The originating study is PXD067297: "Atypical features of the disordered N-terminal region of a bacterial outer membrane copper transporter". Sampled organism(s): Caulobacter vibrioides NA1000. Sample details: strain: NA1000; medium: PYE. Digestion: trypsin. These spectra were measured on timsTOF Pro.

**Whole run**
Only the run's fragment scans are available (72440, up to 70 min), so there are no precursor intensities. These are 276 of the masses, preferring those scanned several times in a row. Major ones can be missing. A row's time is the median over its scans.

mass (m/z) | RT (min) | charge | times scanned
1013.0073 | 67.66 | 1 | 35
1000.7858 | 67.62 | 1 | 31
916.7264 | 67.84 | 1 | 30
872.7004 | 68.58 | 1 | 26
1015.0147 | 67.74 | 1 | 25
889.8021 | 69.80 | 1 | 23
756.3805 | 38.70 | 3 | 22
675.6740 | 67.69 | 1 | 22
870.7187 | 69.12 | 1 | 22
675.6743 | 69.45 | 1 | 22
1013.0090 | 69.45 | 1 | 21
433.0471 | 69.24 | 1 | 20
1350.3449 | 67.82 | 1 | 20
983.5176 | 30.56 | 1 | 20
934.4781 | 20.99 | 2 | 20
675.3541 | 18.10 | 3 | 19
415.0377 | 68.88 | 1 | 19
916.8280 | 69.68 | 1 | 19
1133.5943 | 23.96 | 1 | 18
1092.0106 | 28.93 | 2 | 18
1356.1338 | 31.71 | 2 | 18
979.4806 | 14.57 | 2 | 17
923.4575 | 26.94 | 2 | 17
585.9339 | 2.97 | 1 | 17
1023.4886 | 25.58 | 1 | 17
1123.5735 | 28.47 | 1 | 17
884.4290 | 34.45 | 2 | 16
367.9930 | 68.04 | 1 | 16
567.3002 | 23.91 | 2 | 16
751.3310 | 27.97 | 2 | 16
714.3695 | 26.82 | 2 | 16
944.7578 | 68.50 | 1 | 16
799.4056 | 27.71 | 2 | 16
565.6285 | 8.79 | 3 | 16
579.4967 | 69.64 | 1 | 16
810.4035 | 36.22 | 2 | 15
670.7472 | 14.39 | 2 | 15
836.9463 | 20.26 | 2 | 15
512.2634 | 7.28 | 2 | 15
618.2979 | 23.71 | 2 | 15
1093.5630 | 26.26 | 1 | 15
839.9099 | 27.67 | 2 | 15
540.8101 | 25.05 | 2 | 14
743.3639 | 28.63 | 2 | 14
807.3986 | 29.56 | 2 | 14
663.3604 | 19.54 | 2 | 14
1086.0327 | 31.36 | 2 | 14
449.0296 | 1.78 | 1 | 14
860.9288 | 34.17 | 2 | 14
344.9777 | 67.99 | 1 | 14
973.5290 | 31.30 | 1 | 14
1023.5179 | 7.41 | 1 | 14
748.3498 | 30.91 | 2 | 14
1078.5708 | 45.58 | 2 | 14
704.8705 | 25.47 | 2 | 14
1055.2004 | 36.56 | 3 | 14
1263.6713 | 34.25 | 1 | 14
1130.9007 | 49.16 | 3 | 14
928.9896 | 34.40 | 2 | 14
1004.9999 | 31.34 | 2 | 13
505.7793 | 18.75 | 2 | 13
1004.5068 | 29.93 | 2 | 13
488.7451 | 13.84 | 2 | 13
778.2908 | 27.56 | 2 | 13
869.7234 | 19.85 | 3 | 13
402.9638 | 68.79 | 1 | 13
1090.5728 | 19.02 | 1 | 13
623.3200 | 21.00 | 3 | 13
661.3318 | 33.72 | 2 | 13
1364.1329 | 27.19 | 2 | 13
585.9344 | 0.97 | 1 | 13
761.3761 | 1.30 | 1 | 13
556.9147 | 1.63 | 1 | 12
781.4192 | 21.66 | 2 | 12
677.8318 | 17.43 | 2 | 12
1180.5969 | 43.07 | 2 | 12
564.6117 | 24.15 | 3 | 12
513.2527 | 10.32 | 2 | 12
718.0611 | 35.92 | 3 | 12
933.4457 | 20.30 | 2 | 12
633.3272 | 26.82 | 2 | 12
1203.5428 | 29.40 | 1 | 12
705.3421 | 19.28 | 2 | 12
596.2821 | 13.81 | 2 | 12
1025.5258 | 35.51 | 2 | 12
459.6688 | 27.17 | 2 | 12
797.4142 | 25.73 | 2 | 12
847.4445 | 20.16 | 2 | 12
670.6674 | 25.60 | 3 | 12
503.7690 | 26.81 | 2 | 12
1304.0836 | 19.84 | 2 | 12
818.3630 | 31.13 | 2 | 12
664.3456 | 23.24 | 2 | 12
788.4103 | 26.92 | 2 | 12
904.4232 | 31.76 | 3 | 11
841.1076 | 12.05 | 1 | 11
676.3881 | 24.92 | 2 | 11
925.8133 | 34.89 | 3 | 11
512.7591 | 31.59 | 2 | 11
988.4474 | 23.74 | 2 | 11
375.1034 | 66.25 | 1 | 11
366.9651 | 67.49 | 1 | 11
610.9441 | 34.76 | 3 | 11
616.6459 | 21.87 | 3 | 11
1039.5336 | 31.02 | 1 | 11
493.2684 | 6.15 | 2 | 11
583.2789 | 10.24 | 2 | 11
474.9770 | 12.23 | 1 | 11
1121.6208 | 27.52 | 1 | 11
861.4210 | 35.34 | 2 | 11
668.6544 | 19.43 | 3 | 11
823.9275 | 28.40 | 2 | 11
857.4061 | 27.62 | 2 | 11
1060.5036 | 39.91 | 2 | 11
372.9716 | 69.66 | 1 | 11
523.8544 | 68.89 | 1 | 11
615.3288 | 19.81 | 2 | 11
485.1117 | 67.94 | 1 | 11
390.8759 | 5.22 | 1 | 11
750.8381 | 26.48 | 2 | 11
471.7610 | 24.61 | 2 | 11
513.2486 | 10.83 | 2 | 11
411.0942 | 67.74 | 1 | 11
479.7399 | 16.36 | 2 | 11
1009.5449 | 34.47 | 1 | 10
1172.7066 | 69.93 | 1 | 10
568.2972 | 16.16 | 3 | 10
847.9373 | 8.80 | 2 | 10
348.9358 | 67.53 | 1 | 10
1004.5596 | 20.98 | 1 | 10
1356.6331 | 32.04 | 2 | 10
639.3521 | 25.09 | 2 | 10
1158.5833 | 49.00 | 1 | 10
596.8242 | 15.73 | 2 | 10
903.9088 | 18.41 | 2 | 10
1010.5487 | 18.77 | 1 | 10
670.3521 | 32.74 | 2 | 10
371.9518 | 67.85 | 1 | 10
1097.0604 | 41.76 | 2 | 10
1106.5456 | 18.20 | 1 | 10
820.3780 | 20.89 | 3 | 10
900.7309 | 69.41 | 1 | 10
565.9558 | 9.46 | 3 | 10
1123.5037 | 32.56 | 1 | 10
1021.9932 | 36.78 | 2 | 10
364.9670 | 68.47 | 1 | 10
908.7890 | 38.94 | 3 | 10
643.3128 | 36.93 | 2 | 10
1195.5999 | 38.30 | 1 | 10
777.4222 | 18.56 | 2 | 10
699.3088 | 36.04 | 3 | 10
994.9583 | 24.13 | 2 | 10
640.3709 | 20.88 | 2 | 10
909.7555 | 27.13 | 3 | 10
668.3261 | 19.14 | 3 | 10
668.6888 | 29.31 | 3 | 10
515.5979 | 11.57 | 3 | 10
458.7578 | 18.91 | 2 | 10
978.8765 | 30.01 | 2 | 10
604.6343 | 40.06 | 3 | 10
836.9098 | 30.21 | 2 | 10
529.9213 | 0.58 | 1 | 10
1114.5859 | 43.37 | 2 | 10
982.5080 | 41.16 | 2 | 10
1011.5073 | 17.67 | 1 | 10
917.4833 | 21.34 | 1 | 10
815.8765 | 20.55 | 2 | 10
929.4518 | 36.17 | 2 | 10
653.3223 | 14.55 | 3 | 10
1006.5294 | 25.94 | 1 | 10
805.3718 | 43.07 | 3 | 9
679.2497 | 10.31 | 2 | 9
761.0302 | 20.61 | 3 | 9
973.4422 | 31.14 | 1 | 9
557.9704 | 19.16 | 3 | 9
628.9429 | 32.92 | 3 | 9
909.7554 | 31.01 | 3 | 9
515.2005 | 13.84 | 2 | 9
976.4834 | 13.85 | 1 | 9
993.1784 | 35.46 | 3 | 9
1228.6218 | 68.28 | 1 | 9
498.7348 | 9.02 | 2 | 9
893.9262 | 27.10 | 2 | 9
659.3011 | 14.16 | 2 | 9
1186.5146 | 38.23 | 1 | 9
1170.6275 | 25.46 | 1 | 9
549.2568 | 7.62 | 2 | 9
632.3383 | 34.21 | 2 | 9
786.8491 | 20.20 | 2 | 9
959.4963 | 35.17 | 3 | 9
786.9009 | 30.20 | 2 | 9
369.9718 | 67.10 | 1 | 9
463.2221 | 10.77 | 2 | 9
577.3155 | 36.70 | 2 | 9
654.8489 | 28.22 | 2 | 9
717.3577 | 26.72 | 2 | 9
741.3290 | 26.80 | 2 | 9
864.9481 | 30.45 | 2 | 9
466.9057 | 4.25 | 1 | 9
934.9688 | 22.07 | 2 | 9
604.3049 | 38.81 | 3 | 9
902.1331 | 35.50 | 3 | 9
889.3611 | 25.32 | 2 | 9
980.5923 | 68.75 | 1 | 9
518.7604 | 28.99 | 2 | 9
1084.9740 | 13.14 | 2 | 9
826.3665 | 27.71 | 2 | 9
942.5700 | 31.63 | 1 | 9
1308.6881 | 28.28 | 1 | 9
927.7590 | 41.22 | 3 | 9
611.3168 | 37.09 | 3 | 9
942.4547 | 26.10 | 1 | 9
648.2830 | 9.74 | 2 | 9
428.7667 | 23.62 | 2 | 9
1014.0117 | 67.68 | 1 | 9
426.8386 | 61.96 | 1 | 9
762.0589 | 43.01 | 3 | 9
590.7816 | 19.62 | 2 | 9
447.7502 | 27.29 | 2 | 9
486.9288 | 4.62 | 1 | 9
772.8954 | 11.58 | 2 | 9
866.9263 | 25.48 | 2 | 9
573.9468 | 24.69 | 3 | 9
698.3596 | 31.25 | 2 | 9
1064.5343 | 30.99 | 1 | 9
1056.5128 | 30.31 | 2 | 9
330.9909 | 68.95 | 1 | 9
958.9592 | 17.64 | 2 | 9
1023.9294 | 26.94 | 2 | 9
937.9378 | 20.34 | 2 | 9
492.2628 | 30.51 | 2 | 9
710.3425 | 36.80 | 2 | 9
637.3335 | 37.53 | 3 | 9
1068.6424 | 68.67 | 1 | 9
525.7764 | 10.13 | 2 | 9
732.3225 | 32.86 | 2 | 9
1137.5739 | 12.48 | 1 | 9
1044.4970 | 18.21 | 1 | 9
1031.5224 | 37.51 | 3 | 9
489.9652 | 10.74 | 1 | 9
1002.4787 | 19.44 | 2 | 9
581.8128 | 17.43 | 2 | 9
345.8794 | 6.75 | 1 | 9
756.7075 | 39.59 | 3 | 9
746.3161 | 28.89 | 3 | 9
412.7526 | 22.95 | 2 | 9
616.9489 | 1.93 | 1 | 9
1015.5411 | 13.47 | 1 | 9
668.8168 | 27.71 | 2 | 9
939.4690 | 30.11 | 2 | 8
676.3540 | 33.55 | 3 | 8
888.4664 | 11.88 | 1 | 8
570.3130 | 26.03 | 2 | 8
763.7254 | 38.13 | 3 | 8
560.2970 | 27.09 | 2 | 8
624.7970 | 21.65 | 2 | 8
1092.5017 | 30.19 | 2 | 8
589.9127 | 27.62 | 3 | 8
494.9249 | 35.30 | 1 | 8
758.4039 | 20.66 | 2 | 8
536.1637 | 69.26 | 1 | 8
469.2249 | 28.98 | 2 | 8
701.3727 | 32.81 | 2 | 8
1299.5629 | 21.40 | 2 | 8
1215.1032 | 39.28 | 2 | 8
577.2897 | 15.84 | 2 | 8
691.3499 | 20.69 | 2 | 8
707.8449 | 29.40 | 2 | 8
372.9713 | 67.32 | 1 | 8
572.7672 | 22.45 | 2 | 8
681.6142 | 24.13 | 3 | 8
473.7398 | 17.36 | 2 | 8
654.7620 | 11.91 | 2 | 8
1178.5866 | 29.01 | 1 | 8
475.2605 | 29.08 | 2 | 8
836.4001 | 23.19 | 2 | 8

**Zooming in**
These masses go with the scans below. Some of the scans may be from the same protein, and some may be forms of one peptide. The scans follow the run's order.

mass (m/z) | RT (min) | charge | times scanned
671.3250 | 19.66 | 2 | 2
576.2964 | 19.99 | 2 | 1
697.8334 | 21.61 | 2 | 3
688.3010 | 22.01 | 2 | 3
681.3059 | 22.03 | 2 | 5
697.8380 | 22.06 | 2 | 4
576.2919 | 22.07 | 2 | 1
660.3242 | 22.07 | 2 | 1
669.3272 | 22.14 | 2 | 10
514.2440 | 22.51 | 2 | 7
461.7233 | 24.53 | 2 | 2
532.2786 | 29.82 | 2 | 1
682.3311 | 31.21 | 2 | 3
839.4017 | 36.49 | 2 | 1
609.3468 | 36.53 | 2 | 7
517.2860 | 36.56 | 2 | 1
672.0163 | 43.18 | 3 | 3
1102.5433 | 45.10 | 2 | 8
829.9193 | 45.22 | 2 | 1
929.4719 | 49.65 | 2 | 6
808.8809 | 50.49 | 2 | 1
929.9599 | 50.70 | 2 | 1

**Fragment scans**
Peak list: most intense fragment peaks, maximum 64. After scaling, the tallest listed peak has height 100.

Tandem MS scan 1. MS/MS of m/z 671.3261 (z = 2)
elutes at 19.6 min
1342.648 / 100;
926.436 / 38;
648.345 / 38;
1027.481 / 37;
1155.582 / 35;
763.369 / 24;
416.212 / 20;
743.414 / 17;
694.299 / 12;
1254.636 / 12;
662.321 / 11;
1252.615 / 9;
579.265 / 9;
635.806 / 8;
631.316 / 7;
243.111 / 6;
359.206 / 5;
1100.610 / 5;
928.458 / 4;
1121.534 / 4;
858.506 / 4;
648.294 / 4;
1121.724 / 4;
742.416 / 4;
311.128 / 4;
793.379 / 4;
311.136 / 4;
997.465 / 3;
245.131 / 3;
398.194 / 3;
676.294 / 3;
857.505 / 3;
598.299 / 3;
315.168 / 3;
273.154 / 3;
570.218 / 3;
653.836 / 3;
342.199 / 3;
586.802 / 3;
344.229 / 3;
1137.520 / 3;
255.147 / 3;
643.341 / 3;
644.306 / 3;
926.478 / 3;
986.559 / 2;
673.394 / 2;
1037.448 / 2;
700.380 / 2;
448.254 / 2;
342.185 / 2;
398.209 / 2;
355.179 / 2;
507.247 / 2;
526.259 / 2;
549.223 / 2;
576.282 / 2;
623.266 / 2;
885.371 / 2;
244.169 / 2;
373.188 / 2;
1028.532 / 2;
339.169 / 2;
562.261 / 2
Sequence: ADKTYDW(kyn)VSPR (90%)
Identified fragments:
m/z 255.15: y2-17
m/z 315.17: b3
m/z 359.21: y3
m/z 373.19: y6-18^2
m/z 398.21: b4-18
m/z 416.21: b4
m/z 562.26: b5-17
m/z 570.22: TYDW(kyn) internal
m/z 631.32: y5-17
m/z 635.81: y10^2
m/z 648.35: y5
m/z 662.32: precursor-18^2
m/z 676.29: b6-18
m/z 694.30: b6
m/z 763.37: y6
m/z 926.44: y7
m/z 1027.48: y8
m/z 1155.58: y9
m/z 1252.62: y10-18

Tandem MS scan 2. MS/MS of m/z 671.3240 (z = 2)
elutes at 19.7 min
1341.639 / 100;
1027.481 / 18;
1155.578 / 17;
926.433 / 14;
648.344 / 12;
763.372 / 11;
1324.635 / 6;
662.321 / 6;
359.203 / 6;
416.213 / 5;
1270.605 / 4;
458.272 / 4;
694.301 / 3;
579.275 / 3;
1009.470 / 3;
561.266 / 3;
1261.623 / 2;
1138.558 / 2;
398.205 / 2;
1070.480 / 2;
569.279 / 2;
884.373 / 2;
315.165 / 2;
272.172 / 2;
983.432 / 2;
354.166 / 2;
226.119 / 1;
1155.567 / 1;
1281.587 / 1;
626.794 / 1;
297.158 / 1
The same precursor as scan 1 and at about the same time. Recurring here: that scan's b4, b6, y3, y5, y6, y7, y8 and y9.
Sequence: ADKTYDW(kyn)VSPR (90%)
Identified fragments:
m/z 272.17: y2
m/z 297.16: b3-18
m/z 315.17: b3
m/z 359.20: y3
m/z 398.21: b4-18
m/z 416.21: b4
m/z 458.27: y4
m/z 561.27: b5-18
m/z 569.28: y9-18^2
m/z 579.28: b5
m/z 626.79: y10-18^2
m/z 648.34: y5
m/z 662.32: precursor-18^2
m/z 694.30: b6
m/z 763.37: y6
m/z 884.37: b7
m/z 926.43: y7
m/z 1009.47: y8-18
m/z 1027.48: y8
m/z 1070.48: b9
m/z 1138.56: y9-17
m/z 1155.58: y9
m/z 1270.61: y10
m/z 1341.64: precursor

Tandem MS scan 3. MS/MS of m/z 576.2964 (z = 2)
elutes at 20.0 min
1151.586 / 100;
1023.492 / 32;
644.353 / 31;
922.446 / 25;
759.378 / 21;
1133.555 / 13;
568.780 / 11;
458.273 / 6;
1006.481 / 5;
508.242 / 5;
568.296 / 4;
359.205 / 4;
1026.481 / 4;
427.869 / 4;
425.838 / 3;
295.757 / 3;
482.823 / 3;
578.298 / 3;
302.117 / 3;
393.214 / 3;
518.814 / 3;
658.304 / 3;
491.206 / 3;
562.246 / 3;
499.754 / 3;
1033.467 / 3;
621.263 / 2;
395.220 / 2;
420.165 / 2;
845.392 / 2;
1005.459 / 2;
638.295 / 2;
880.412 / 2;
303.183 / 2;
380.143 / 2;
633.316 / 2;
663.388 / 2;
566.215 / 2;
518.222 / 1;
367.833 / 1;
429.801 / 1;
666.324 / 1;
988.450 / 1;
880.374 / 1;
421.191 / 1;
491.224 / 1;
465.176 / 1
Sequence: KTYDWVSPR (99%)
Identified fragments:
m/z 302.12: DW internal
m/z 359.21: y3
m/z 393.21: b3
m/z 458.27: y4
m/z 465.18: YDW internal
m/z 508.24: b4
m/z 644.35: y5
m/z 759.38: y6
m/z 922.45: y7
m/z 1023.49: y8
m/z 1151.59: precursor

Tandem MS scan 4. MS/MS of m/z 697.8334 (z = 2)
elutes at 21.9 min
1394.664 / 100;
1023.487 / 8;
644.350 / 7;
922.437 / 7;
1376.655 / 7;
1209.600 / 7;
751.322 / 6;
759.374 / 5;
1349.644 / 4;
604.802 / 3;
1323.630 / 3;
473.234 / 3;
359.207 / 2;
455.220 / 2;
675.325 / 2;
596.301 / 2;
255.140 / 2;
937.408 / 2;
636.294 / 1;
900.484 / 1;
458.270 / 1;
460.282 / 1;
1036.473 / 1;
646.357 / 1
Against scan 2, the neutral mass is about 53.02 Da heavier. Recurring here: that scan's y3 and y4. Shifted by that mass: scan 2's b7 to 937.41, y10 to 1323.63.
Sequence: ADK(cam)TYDWVSPR (75%)
Identified fragments:
m/z 255.14: y2-17
m/z 359.21: y3
m/z 455.22: b4-18
m/z 458.27: y4
m/z 473.23: b4
m/z 604.80: y9^2
m/z 636.29: b5
m/z 644.35: y5
m/z 751.32: b6
m/z 759.37: y6
m/z 922.44: y7
m/z 937.41: b7
m/z 1023.49: y8
m/z 1036.47: b8
m/z 1323.63: y10
m/z 1394.66: precursor

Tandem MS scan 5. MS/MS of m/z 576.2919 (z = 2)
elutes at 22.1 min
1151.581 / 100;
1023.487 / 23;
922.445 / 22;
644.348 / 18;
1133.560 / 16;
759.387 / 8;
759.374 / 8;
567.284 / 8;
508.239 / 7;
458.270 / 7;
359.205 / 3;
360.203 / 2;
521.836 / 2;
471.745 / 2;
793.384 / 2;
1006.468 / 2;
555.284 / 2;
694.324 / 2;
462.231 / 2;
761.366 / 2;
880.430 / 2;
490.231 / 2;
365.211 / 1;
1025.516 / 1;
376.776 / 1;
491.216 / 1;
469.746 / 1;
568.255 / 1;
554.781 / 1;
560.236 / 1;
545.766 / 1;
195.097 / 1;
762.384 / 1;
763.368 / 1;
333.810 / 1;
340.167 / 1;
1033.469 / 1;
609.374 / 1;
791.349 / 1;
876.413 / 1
The same precursor as scan 3, but 2 min later. Recurring here: scan 3's b4, y3, y4, y5, y6, y7 and y8.
Sequence: KTYDWVSPR (99%)
Identified fragments:
m/z 359.21: y3
m/z 458.27: y4
m/z 490.23: b4-18
m/z 491.22: b4-17
m/z 508.24: b4
m/z 567.28: precursor-18^2
m/z 644.35: y5
m/z 694.32: b5
m/z 759.37: y6
m/z 793.38: b6
m/z 880.43: b7
m/z 922.45: y7
m/z 1006.47: y8-17
m/z 1023.49: y8
m/z 1151.58: precursor

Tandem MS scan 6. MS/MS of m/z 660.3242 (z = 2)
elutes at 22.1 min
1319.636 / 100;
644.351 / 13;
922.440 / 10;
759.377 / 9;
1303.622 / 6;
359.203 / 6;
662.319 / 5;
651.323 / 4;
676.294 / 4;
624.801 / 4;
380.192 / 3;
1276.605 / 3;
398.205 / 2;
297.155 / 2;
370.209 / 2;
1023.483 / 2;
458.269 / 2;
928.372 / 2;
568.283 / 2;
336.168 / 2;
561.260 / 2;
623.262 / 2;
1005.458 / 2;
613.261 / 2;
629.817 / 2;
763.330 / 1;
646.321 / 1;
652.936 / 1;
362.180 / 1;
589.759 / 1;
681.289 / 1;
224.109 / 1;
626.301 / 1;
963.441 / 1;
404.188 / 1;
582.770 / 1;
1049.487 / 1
Compared with scan 3, this peptide measures about 168.06 Da heavier. Recurring here: scan 3's y3, y4, y5, y6, y7 and y8. Moved by the same mass: scan 3's b3 to 561.26 (b5 here), b4 to 676.29 (b6 here).
Sequence: AD(-h2o)KTYDWVSPR (85%)
Identified fragments:
m/z 297.16: b3
m/z 359.20: y3
m/z 370.21: a4
m/z 380.19: y6^2
m/z 398.21: b4
m/z 458.27: y4
m/z 561.26: b5
m/z 624.80: y10^2
m/z 644.35: y5
m/z 651.32: precursor-18^2
m/z 676.29: b6
m/z 759.38: y6
m/z 922.44: y7
m/z 1023.48: y8
m/z 1319.64: precursor

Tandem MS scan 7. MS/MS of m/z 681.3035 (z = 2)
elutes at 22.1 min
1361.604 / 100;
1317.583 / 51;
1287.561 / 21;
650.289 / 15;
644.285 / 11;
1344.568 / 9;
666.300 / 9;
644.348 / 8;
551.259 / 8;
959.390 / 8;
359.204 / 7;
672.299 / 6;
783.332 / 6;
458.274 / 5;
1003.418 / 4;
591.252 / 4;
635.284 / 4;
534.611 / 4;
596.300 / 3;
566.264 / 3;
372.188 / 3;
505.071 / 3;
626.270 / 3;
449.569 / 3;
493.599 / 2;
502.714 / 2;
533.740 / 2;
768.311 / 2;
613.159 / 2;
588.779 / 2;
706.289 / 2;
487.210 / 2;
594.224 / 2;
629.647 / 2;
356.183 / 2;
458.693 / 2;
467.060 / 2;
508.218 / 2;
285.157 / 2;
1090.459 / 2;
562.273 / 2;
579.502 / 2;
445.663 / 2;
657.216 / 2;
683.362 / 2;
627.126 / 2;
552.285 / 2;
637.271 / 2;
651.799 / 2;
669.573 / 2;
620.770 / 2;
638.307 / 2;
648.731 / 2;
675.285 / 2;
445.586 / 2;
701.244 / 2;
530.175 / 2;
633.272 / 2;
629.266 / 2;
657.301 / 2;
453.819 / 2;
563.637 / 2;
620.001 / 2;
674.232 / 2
Sequence: ADKTYDWVSPR with an aluminium ion in place of three protons (+23.958 Da); the site is not settled (40%)
Identified fragments:
m/z 359.20: y3
m/z 458.27: y4
m/z 637.27: y10-17^2
m/z 644.35: y5
m/z 672.30: precursor-18^2
m/z 701.24: b6-17
m/z 783.33: y6
m/z 1003.42: b8
m/z 1090.46: b9
m/z 1361.60: precursor

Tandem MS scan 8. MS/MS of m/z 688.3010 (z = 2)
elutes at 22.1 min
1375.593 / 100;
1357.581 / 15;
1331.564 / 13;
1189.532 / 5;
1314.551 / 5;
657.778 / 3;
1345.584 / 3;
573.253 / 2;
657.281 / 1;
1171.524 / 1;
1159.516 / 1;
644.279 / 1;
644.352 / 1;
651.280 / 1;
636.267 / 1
Sequence: ADKTYDWVSPR, carrying a calcium ion in place of two protons (+37.947 Da) at an undetermined site (40%)
Identified fragments:
m/z 644.28: y10-17^2
m/z 644.35: y5
m/z 1171.52: y9-18
m/z 1189.53: y9
m/z 1375.59: precursor

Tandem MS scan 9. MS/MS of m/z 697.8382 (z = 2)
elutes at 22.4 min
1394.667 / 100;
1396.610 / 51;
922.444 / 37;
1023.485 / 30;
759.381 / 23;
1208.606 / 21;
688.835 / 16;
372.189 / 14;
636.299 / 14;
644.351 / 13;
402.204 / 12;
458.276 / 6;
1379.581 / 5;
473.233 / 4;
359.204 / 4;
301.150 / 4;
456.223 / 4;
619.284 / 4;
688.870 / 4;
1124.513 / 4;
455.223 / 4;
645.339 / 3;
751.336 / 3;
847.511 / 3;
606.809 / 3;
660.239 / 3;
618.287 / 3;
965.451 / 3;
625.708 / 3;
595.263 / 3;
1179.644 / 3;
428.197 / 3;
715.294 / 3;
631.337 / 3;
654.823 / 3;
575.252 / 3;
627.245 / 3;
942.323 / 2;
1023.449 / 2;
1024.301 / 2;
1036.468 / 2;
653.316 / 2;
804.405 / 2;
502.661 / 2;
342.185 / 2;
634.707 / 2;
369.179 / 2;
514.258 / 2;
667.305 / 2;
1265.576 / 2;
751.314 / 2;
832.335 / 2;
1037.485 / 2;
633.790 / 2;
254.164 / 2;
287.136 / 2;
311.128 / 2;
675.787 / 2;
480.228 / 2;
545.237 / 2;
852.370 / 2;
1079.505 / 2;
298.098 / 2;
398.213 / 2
Relative to scan 2, the neutral mass is about 53.03 Da heavier. Shared peaks include that scan's y3 and y4. Moved by the same mass: that scan's y9 to 1208.61.
Sequence: ADK(cam)TYDWVSPR (75%)
Identified fragments:
m/z 301.15: DK(cam) internal
m/z 359.20: y3
m/z 372.19: b3
m/z 455.22: b4-18
m/z 458.28: y4
m/z 473.23: b4
m/z 618.29: b5-18
m/z 619.28: b5-17
m/z 636.30: b5
m/z 644.35: y5
m/z 653.32: y10-18^2
m/z 688.84: precursor-18^2
m/z 751.34: b6
m/z 759.38: y6
m/z 922.44: y7
m/z 1023.49: y8
m/z 1036.47: b8
m/z 1208.61: y9
m/z 1394.67: precursor

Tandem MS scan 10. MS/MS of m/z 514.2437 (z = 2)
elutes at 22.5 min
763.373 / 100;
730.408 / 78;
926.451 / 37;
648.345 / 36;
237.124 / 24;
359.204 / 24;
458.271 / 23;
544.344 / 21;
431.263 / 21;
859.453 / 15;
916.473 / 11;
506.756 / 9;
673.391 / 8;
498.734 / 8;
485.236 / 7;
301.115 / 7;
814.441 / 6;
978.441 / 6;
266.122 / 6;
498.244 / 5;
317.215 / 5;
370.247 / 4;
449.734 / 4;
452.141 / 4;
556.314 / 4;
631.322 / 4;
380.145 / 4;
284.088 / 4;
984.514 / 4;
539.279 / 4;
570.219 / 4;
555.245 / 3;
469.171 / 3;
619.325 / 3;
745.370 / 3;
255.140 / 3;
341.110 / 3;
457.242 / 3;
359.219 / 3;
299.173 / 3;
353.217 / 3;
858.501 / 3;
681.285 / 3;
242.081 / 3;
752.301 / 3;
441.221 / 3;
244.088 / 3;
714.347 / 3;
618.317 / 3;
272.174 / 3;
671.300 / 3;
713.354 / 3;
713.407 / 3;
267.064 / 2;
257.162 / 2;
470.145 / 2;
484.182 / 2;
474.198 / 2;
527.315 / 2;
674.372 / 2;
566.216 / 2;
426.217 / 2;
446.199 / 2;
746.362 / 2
Relative to scan 2, the neutral mass is about 314.16 Da lighter. Recurring here: that scan's y2, y3, y4, y5 and y6. Shifted by that mass: scan 2's b6 to 380.15 (b3 here), b7 to 570.22 (b4 here).
Sequence: TYDW(kyn)VSPR (90%)
Identified fragments:
m/z 237.12: a2
m/z 272.17: y2
m/z 359.20: y3
m/z 380.15: b3
m/z 458.27: y4
m/z 469.17: YDW(kyn) internal
m/z 570.22: b4
m/z 631.32: y5-17
m/z 648.35: y5
m/z 763.37: y6

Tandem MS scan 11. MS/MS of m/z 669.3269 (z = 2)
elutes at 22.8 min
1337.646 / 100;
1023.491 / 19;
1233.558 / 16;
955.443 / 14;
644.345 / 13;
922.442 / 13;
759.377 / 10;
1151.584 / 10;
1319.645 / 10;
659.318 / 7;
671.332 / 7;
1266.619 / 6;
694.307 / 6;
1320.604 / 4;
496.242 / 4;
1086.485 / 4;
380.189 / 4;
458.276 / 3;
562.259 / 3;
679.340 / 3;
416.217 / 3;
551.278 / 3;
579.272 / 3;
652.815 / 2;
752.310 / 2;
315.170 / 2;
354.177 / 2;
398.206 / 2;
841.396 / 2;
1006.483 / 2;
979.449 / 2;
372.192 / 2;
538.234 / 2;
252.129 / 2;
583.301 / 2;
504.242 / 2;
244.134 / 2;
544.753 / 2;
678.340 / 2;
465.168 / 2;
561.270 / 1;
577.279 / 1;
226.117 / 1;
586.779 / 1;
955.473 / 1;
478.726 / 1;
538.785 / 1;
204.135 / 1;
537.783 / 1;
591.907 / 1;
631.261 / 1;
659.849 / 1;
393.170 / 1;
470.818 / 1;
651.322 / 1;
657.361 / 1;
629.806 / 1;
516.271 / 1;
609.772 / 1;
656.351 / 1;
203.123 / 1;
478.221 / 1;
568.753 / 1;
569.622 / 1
Relative to scan 2, the neutral mass is about 3.99 Da lighter. The peaks in common include scan 2's b3, b4, b5, b6 and y4. Shifted by that mass: that scan's y5 to 644.35, y6 to 759.38, y7 to 922.44, y8 to 1023.49, y9 to 1151.58.
Sequence: ADKTYDWVSPR (99%)
Identified fragments:
m/z 315.17: b3
m/z 380.19: y6^2
m/z 398.21: b4-18
m/z 416.22: b4
m/z 458.28: y4
m/z 561.27: b5-18
m/z 562.26: b5-17
m/z 579.27: b5
m/z 644.35: y5
m/z 694.31: b6
m/z 759.38: y6
m/z 922.44: y7
m/z 979.45: b8
m/z 1006.48: y8-17
m/z 1023.49: y8
m/z 1151.58: y9
m/z 1266.62: y10
m/z 1337.65: precursor

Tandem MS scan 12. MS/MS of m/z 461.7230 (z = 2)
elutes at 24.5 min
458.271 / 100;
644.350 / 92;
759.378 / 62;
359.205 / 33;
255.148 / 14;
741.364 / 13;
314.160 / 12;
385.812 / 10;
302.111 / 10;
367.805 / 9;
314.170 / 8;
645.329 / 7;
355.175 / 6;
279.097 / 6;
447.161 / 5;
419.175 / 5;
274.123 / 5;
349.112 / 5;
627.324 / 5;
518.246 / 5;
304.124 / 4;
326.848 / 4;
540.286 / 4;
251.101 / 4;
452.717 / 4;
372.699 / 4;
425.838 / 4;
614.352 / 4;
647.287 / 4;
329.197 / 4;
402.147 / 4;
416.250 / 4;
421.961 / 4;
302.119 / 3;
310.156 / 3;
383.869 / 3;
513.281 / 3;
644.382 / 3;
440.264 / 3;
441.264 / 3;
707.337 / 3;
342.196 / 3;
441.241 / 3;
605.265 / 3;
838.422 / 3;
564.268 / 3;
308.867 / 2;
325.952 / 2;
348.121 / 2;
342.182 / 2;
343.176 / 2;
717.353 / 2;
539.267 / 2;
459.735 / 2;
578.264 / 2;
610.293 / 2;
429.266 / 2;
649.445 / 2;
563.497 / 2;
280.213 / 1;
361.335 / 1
Against scan 5, the neutral mass is about 229.14 Da lighter. The peaks in common include that scan's y3, y4, y5 and y6. Shifted by that mass: that scan's b4 to 279.10 (b2 here).
Sequence: YDWVSPR (98%)
Identified fragments:
m/z 251.10: a2
m/z 255.15: y2-17
m/z 279.10: b2
m/z 302.11: DW internal
m/z 314.17: y5-17^2
m/z 342.18: y3-17
m/z 359.21: y3
m/z 440.26: y4-18
m/z 441.24: y4-17
m/z 447.16: b3-18
m/z 452.72: precursor-18^2
m/z 458.27: y4
m/z 627.32: y5-17
m/z 644.35: y5
m/z 741.36: y6-18
m/z 759.38: y6

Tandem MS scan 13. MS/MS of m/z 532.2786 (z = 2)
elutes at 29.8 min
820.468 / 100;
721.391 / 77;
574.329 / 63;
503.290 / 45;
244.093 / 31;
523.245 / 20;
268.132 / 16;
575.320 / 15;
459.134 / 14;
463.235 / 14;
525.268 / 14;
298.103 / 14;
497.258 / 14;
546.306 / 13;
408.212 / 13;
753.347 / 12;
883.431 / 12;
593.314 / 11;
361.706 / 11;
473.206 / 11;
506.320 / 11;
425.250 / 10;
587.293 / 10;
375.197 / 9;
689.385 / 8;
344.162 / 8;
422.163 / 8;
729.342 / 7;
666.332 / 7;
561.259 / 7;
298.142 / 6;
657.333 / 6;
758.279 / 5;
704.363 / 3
Sequence: DQVFANLTR (99%)
Identified fragments:
m/z 244.09: b2
m/z 473.21: b4-17
m/z 503.29: y4
m/z 561.26: b5
m/z 574.33: y5
m/z 704.36: y6-17
m/z 721.39: y6
m/z 820.47: y7

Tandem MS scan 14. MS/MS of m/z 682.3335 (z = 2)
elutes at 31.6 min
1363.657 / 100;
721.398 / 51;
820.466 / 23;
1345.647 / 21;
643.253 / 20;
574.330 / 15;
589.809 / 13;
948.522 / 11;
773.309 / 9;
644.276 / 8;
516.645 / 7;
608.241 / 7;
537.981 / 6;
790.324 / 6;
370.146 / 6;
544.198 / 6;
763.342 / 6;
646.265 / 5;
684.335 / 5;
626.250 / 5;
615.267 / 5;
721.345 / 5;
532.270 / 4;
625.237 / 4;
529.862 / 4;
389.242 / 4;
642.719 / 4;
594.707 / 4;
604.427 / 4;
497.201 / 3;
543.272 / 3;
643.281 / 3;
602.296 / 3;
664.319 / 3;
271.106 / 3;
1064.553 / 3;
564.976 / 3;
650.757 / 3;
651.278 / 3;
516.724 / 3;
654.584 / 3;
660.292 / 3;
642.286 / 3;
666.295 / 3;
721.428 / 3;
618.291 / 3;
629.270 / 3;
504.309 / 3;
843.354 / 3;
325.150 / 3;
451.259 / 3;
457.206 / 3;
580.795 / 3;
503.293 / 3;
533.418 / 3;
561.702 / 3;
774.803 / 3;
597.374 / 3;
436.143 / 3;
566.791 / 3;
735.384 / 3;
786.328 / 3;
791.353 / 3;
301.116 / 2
Compared with scan 13, the neutral mass is about 300.11 Da heavier. Shared peaks include that scan's y4, y5, y6 and y7. Shifted by that mass: that scan's b2 to 544.20 (b6 here).
Sequence: GEGGDQVFANLTR (99%)
Identified fragments:
m/z 301.12: b4
m/z 503.29: y4
m/z 544.20: b6
m/z 574.33: y5
m/z 721.40: y6
m/z 773.31: b8-17
m/z 820.47: y7
m/z 843.35: b9-18
m/z 948.52: y8
m/z 1363.66: precursor

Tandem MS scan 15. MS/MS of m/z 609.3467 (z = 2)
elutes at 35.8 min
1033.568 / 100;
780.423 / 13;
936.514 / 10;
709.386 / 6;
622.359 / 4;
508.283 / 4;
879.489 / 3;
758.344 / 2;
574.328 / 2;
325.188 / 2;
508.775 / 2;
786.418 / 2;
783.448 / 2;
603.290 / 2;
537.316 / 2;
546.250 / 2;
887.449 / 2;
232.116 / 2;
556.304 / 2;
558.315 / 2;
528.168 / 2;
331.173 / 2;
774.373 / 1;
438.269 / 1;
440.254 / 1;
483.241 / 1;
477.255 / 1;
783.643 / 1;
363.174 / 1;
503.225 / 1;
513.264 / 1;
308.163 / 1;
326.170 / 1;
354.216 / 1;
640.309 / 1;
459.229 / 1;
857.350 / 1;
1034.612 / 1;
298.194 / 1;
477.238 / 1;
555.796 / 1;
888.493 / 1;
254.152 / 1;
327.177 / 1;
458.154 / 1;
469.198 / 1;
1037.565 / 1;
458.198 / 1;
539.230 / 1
Sequence: AIPGVASTFNLK (99%)
Identified fragments:
m/z 254.15: PGV internal
m/z 325.19: PGVA internal
m/z 438.27: b5
m/z 440.25: y8^2
m/z 508.28: y10-18^2
m/z 508.78: y10-17^2
m/z 513.26: PGVAST internal
m/z 622.36: y5
m/z 709.39: y6
m/z 780.42: y7
m/z 879.49: y8
m/z 936.51: y9
m/z 1033.57: y10

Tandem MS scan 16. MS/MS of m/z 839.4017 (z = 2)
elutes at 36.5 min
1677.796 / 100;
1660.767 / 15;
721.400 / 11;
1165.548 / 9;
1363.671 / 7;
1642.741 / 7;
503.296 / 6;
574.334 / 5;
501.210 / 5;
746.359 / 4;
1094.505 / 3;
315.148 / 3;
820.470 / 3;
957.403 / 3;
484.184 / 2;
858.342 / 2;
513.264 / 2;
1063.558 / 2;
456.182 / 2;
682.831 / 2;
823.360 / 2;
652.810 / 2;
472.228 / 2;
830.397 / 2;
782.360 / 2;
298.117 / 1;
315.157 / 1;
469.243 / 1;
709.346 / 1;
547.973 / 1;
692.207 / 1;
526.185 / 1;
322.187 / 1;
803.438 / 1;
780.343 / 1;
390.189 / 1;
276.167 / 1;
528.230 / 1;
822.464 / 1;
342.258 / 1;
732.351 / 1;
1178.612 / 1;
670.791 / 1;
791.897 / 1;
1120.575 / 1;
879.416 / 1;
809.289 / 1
Relative to scan 14, this peptide measures about 314.14 Da heavier. The peaks in common include scan 14's y4, y5, y6 and y7. Moved by the same mass: scan 14's b6 to 858.34 (b8 here).
Sequence: WQGEGGDQVFANLTR (99%)
Identified fragments:
m/z 276.17: y2
m/z 298.12: b2-17
m/z 315.15: b2
m/z 484.18: b4-17
m/z 501.21: b4
m/z 503.30: y4
m/z 574.33: y5
m/z 721.40: y6
m/z 746.36: y14^2
m/z 803.44: y7-17
m/z 820.47: y7
m/z 830.40: precursor-18^2
m/z 858.34: b8
m/z 957.40: b9
m/z 1063.56: y9
m/z 1120.58: y10
m/z 1363.67: y13
m/z 1677.80: precursor

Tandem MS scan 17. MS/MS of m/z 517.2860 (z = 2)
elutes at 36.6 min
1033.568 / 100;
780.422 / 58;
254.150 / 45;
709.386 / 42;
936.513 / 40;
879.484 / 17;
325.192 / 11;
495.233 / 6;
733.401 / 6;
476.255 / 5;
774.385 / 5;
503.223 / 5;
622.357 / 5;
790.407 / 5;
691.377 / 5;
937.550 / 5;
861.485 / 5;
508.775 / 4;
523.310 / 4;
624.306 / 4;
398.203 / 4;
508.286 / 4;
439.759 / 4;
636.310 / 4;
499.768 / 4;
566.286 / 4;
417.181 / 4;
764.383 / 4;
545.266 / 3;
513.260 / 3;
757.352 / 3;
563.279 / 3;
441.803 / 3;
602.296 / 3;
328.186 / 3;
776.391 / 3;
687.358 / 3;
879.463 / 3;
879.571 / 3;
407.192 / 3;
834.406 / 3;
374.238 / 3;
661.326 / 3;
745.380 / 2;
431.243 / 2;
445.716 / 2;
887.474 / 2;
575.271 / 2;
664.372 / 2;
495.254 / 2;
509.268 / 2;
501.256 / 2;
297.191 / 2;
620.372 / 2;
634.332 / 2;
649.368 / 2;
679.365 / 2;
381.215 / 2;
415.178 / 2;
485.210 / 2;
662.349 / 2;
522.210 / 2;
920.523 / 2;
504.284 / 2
Compared with scan 15, this peptide measures about 184.12 Da lighter. Shared peaks include that scan's y5, y6, y7, y8 and y9. Shifted by that mass: that scan's b5 to 254.15 (b3 here).
Sequence: PGVASTFNLK (99%)
Identified fragments:
m/z 254.15: b3
m/z 297.19: a4
m/z 325.19: b4
m/z 374.24: y3
m/z 407.19: ASTF internal
m/z 431.24: y8-18^2
m/z 495.25: b6-18
m/z 504.28: y4-17
m/z 508.29: precursor-18^2
m/z 508.78: precursor-17^2
m/z 513.26: b6
m/z 622.36: y5
m/z 691.38: y6-18
m/z 709.39: y6
m/z 757.35: b8-17
m/z 774.39: b8
m/z 780.42: y7
m/z 861.49: y8-18
m/z 879.48: y8
m/z 887.47: b9
m/z 936.51: y9
m/z 1033.57: precursor

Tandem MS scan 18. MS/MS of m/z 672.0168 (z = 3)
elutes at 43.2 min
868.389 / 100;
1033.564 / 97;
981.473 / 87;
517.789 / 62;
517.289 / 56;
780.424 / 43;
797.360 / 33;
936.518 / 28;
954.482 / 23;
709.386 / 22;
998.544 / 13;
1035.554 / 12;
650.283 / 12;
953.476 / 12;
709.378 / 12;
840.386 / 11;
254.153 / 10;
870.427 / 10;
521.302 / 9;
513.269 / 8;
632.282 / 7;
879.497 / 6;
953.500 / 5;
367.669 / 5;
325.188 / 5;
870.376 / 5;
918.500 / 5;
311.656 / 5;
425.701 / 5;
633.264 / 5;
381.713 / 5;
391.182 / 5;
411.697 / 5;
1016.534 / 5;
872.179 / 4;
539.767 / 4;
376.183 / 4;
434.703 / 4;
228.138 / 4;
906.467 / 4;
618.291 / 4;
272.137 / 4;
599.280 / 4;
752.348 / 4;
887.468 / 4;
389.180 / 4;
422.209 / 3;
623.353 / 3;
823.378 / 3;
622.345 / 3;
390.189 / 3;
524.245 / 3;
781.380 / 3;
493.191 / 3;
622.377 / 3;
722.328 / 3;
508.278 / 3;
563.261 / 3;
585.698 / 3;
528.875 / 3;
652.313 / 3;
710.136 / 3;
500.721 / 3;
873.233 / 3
Against scan 15, the neutral mass is about 796.35 Da heavier. The peaks in common include scan 15's y5, y6, y7, y8, y9 and y10.
Sequence: RDYQSFAIPGVASTFNLK (99%)
Identified fragments:
m/z 272.14: b2
m/z 325.19: PGVA internal
m/z 381.71: y7-18^2
m/z 425.70: b7-18^2
m/z 434.70: b7^2
m/z 508.28: y10-18^2
m/z 513.27: PGVAST internal
m/z 517.29: y10^2
m/z 517.79: y10^2+i
m/z 521.30: y4
m/z 539.77: b9^2
m/z 563.26: b4
m/z 622.35: y5
m/z 632.28: b5-18
m/z 633.26: b5-17
m/z 650.28: b5
m/z 709.39: y6
m/z 780.42: y7
m/z 797.36: b6
m/z 868.39: b7
m/z 879.50: y8
m/z 918.50: y9-18
m/z 936.52: y9
m/z 953.48: a8
m/z 981.47: b8
m/z 1016.53: y10-17
m/z 1033.56: y10

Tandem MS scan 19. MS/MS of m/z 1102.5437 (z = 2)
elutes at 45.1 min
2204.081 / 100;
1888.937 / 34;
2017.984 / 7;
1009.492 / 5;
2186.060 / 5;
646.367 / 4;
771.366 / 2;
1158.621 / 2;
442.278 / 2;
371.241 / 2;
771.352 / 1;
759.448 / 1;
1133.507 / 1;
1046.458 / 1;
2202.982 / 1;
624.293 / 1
Sequence: SVEPPNFGSMSPTNIGFAPVR (99%)
Identified fragments:
m/z 371.24: y3
m/z 442.28: y4
m/z 624.29: b6
m/z 646.37: y6
m/z 759.45: y7
m/z 771.37: b7
m/z 1009.49: y19^2
m/z 1046.46: b10
m/z 1133.51: b11
m/z 1158.62: y11
m/z 1888.94: y18
m/z 2017.98: y19
m/z 2204.08: precursor

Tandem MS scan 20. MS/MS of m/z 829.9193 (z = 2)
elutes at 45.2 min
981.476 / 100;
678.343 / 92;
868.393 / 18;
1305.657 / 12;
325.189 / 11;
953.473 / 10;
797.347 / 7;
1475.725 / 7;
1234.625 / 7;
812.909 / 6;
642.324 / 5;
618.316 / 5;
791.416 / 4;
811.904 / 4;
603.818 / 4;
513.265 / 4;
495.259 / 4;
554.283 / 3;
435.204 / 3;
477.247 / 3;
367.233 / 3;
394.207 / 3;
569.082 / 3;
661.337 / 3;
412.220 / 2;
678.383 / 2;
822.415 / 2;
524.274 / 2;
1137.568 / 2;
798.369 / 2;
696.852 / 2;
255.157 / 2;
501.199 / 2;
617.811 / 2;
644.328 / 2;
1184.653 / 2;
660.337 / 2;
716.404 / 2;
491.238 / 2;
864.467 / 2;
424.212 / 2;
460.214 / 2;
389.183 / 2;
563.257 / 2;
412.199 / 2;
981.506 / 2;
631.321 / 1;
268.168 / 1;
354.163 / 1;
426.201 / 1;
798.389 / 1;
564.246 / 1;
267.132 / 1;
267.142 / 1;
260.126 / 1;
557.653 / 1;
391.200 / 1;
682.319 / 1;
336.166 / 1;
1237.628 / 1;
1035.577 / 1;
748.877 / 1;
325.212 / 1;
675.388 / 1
Compared with scan 18, the neutral mass is about 355.20 Da lighter. Shared peaks include scan 18's b4, b6, b7 and b8.
Sequence: RDYQSFAIPGVASTF (90%)
Identified fragments:
m/z 267.13: y2
m/z 325.19: PGVA internal
m/z 354.16: y3
m/z 367.23: IPGV internal
m/z 412.22: PGVAS internal
m/z 435.20: b3
m/z 491.24: b8^2
m/z 513.27: PGVAST internal
m/z 524.27: y5
m/z 563.26: b4
m/z 617.81: b11^2
m/z 644.33: b12-18^2
m/z 660.34: y7-18
m/z 678.34: y7
m/z 696.85: b13^2
m/z 791.42: y8
m/z 797.35: b6
m/z 868.39: b7
m/z 981.48: b8
m/z 1234.63: b11
m/z 1305.66: b12
m/z 1475.73: b14-18

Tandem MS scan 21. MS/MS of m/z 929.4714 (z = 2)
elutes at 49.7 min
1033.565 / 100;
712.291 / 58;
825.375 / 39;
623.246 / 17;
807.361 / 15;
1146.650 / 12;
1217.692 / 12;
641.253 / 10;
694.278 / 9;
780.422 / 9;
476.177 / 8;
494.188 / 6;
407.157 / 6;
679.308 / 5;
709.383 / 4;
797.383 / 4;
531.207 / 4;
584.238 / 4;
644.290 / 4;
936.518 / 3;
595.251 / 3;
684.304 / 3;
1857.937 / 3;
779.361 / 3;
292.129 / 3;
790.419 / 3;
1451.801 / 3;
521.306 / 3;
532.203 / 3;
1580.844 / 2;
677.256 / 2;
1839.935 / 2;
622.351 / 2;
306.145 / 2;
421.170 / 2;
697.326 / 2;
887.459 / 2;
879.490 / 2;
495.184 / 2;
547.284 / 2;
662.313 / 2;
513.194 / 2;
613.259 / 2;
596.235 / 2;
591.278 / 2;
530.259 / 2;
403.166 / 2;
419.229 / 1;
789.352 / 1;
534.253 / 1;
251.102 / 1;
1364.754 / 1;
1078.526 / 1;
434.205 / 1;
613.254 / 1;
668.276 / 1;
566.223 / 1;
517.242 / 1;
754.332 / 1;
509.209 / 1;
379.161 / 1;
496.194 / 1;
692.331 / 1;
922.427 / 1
Compared with scan 18, the neutral mass is about 156.10 Da lighter. Shared peaks include that scan's y4, y5, y6, y7, y8, y9 and y10. Shifted by that mass: that scan's b4 to 407.16 (b3 here), b5 to 494.19 (b4 here), b6 to 641.25 (b5 here), b7 to 712.29 (b6 here), b8 to 825.38 (b7 here).
Sequence: DYQSFAIPGVASTFNLK (99%)
Identified fragments:
m/z 251.10: a2
m/z 292.13: YQ internal
m/z 306.15: SFA internal
m/z 379.16: a3
m/z 407.16: b3
m/z 419.23: SFAI internal
m/z 434.21: QSFA internal
m/z 476.18: b4-18
m/z 494.19: b4
m/z 521.31: y4
m/z 613.26: a5
m/z 622.35: y5
m/z 623.25: b5-18
m/z 641.25: b5
m/z 694.28: b6-18
m/z 709.38: y6
m/z 712.29: b6
m/z 780.42: y7
m/z 790.42: y15^2
m/z 797.38: a7
m/z 807.36: b7-18
m/z 825.38: b7
m/z 879.49: y8
m/z 922.43: b8
m/z 936.52: y9
m/z 1033.57: y10
m/z 1078.53: b10
m/z 1146.65: y11
m/z 1217.69: y12
m/z 1364.75: y13
m/z 1451.80: y14
m/z 1857.94: precursor

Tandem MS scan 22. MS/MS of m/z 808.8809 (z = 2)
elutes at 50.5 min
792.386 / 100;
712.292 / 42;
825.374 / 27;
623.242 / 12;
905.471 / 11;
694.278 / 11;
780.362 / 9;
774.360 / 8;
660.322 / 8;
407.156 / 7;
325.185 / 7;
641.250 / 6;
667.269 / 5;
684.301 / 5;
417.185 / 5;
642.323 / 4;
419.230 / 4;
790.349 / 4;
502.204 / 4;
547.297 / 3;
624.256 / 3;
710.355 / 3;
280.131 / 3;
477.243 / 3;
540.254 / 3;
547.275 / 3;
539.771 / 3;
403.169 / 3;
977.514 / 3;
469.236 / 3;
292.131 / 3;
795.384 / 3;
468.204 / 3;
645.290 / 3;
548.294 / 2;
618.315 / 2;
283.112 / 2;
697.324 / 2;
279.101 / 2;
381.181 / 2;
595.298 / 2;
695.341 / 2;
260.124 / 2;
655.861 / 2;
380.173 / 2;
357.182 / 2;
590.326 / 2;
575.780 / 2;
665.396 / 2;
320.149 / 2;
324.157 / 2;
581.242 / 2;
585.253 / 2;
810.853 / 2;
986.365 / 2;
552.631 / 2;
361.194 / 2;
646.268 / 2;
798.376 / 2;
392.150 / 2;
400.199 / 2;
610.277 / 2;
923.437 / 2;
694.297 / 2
Against scan 21, the neutral mass is about 241.18 Da lighter. Shared peaks include that scan's b3, b5, b6 and b7. Moved by the same mass: that scan's y4 to 280.13 (y2 here), y5 to 381.18 (y3 here), y6 to 468.20 (y4 here), y9 to 695.34 (y7 here), y10 to 792.39 (y8 here).
Sequence: DYQSFAIPGVASTFN (99%)
Identified fragments:
m/z 260.12: AST internal
m/z 279.10: b2
m/z 280.13: y2
m/z 325.19: PGVA internal
m/z 381.18: y3
m/z 407.16: b3
m/z 419.23: SFAI internal
m/z 468.20: y4
m/z 623.24: b5-18
m/z 641.25: b5
m/z 684.30: a6
m/z 694.28: b6-18
m/z 695.34: y7
m/z 712.29: b6
m/z 792.39: y8
m/z 825.37: b7
m/z 905.47: y9

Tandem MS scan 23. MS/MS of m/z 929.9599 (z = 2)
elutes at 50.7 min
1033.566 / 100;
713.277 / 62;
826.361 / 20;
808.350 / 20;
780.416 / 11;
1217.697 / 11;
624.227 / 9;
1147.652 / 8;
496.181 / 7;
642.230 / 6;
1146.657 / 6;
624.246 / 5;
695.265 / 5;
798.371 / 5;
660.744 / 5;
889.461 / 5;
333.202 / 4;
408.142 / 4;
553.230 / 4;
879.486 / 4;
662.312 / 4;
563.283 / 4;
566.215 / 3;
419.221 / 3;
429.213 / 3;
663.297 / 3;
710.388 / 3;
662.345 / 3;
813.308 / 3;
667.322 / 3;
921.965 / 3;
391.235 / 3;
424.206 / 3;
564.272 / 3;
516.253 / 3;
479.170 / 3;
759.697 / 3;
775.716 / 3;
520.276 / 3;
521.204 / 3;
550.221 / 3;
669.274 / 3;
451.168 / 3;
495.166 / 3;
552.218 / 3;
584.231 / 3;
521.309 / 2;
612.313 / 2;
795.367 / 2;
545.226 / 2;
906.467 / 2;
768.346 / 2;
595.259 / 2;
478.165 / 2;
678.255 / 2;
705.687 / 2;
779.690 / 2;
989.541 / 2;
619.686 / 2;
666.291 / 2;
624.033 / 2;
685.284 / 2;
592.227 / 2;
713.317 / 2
Compared with scan 21, this peptide measures about 0.98 Da heavier. Recurring here: that scan's y4, y7, y8, y10, y11 and y12. Shifted by that mass: that scan's b3 to 408.14, b4 to 495.17, b5 to 642.23, b6 to 713.28, b7 to 826.36.
Sequence: DYQ(deam)SFAIPGVASTFNLK (95%)
Identified fragments:
m/z 408.14: b3
m/z 495.17: b4
m/z 521.31: y4
m/z 624.23: b5-18
m/z 642.23: b5
m/z 685.28: a6
m/z 695.27: b6-18
m/z 713.28: b6
m/z 780.42: y7
m/z 798.37: a7
m/z 808.35: b7-18
m/z 826.36: b7
m/z 879.49: y8
m/z 1033.57: y10
m/z 1146.66: y11
m/z 1147.65: y11+i
m/z 1217.70: y12

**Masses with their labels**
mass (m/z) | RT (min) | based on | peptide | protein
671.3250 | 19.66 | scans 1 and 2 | ADKTYDW(kyn)VSPR | TonB dependent receptor (A0A0H3CDK2)
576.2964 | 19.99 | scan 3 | KTYDWVSPR | TonB dependent receptor (A0A0H3CDK2)
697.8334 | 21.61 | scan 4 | ADK(cam)TYDWVSPR (uncertain) | TonB dependent receptor (A0A0H3CDK2), if the peptide is right
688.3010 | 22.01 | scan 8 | ADKTYDWVSPR, carrying a calcium ion in place of two protons (+37.947 Da) at an undetermined site (only a guess) | TonB dependent receptor (A0A0H3CDK2), if the peptide is right
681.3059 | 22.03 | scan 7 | ADKTYDWVSPR with an aluminium ion in place of three protons (+23.958 Da) (unlocalised) (only a guess) | TonB dependent receptor (A0A0H3CDK2), if the peptide is right
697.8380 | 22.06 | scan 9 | ADK(cam)TYDWVSPR (uncertain) | TonB dependent receptor (A0A0H3CDK2), if the peptide is right
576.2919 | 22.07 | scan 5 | KTYDWVSPR | TonB dependent receptor (A0A0H3CDK2)
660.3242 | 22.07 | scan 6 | AD(-h2o)KTYDWVSPR | TonB dependent receptor (A0A0H3CDK2)
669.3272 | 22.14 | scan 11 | ADKTYDWVSPR | TonB dependent receptor (A0A0H3CDK2)
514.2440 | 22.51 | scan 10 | TYDW(kyn)VSPR | TonB dependent receptor (A0A0H3CDK2)
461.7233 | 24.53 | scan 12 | YDWVSPR | TonB dependent receptor (A0A0H3CDK2)
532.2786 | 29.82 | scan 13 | DQVFANLTR | TonB dependent receptor (A0A0H3CDK2)
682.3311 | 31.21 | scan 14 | GEGGDQVFANLTR | TonB dependent receptor (A0A0H3CDK2)
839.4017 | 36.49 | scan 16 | WQGEGGDQVFANLTR | TonB dependent receptor (A0A0H3CDK2)
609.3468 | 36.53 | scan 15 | AIPGVASTFNLK | TonB dependent receptor (A0A0H3CDK2)
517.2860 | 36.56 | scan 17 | PGVASTFNLK | TonB dependent receptor (A0A0H3CDK2)
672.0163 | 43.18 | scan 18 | RDYQSFAIPGVASTFNLK | TonB dependent receptor (A0A0H3CDK2)
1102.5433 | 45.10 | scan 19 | SVEPPNFGSMSPTNIGFAPVR | TonB dependent receptor (A0A0H3CDK2)
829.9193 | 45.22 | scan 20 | RDYQSFAIPGVASTF | TonB dependent receptor (A0A0H3CDK2)
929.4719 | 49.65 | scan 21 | DYQSFAIPGVASTFNLK | TonB dependent receptor (A0A0H3CDK2)
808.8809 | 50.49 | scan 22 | DYQSFAIPGVASTFN | TonB dependent receptor (A0A0H3CDK2)
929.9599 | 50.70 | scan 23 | DYQ(deam)SFAIPGVASTFNLK | TonB dependent receptor (A0A0H3CDK2)

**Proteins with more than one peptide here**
- Scans 1, 2, 3, 5, 6, 10, 11, 12, 13, 14, 15, 16, 17, 18, 19, 20, 21, 22 and 23: 14 peptides of TonB dependent receptor (CCNA_03615, A0A0H3CDK2). These scans cover residues 417-445 and 450-485 of its 686 residues. Scans 4, 7, 8 and 9 may belong here too.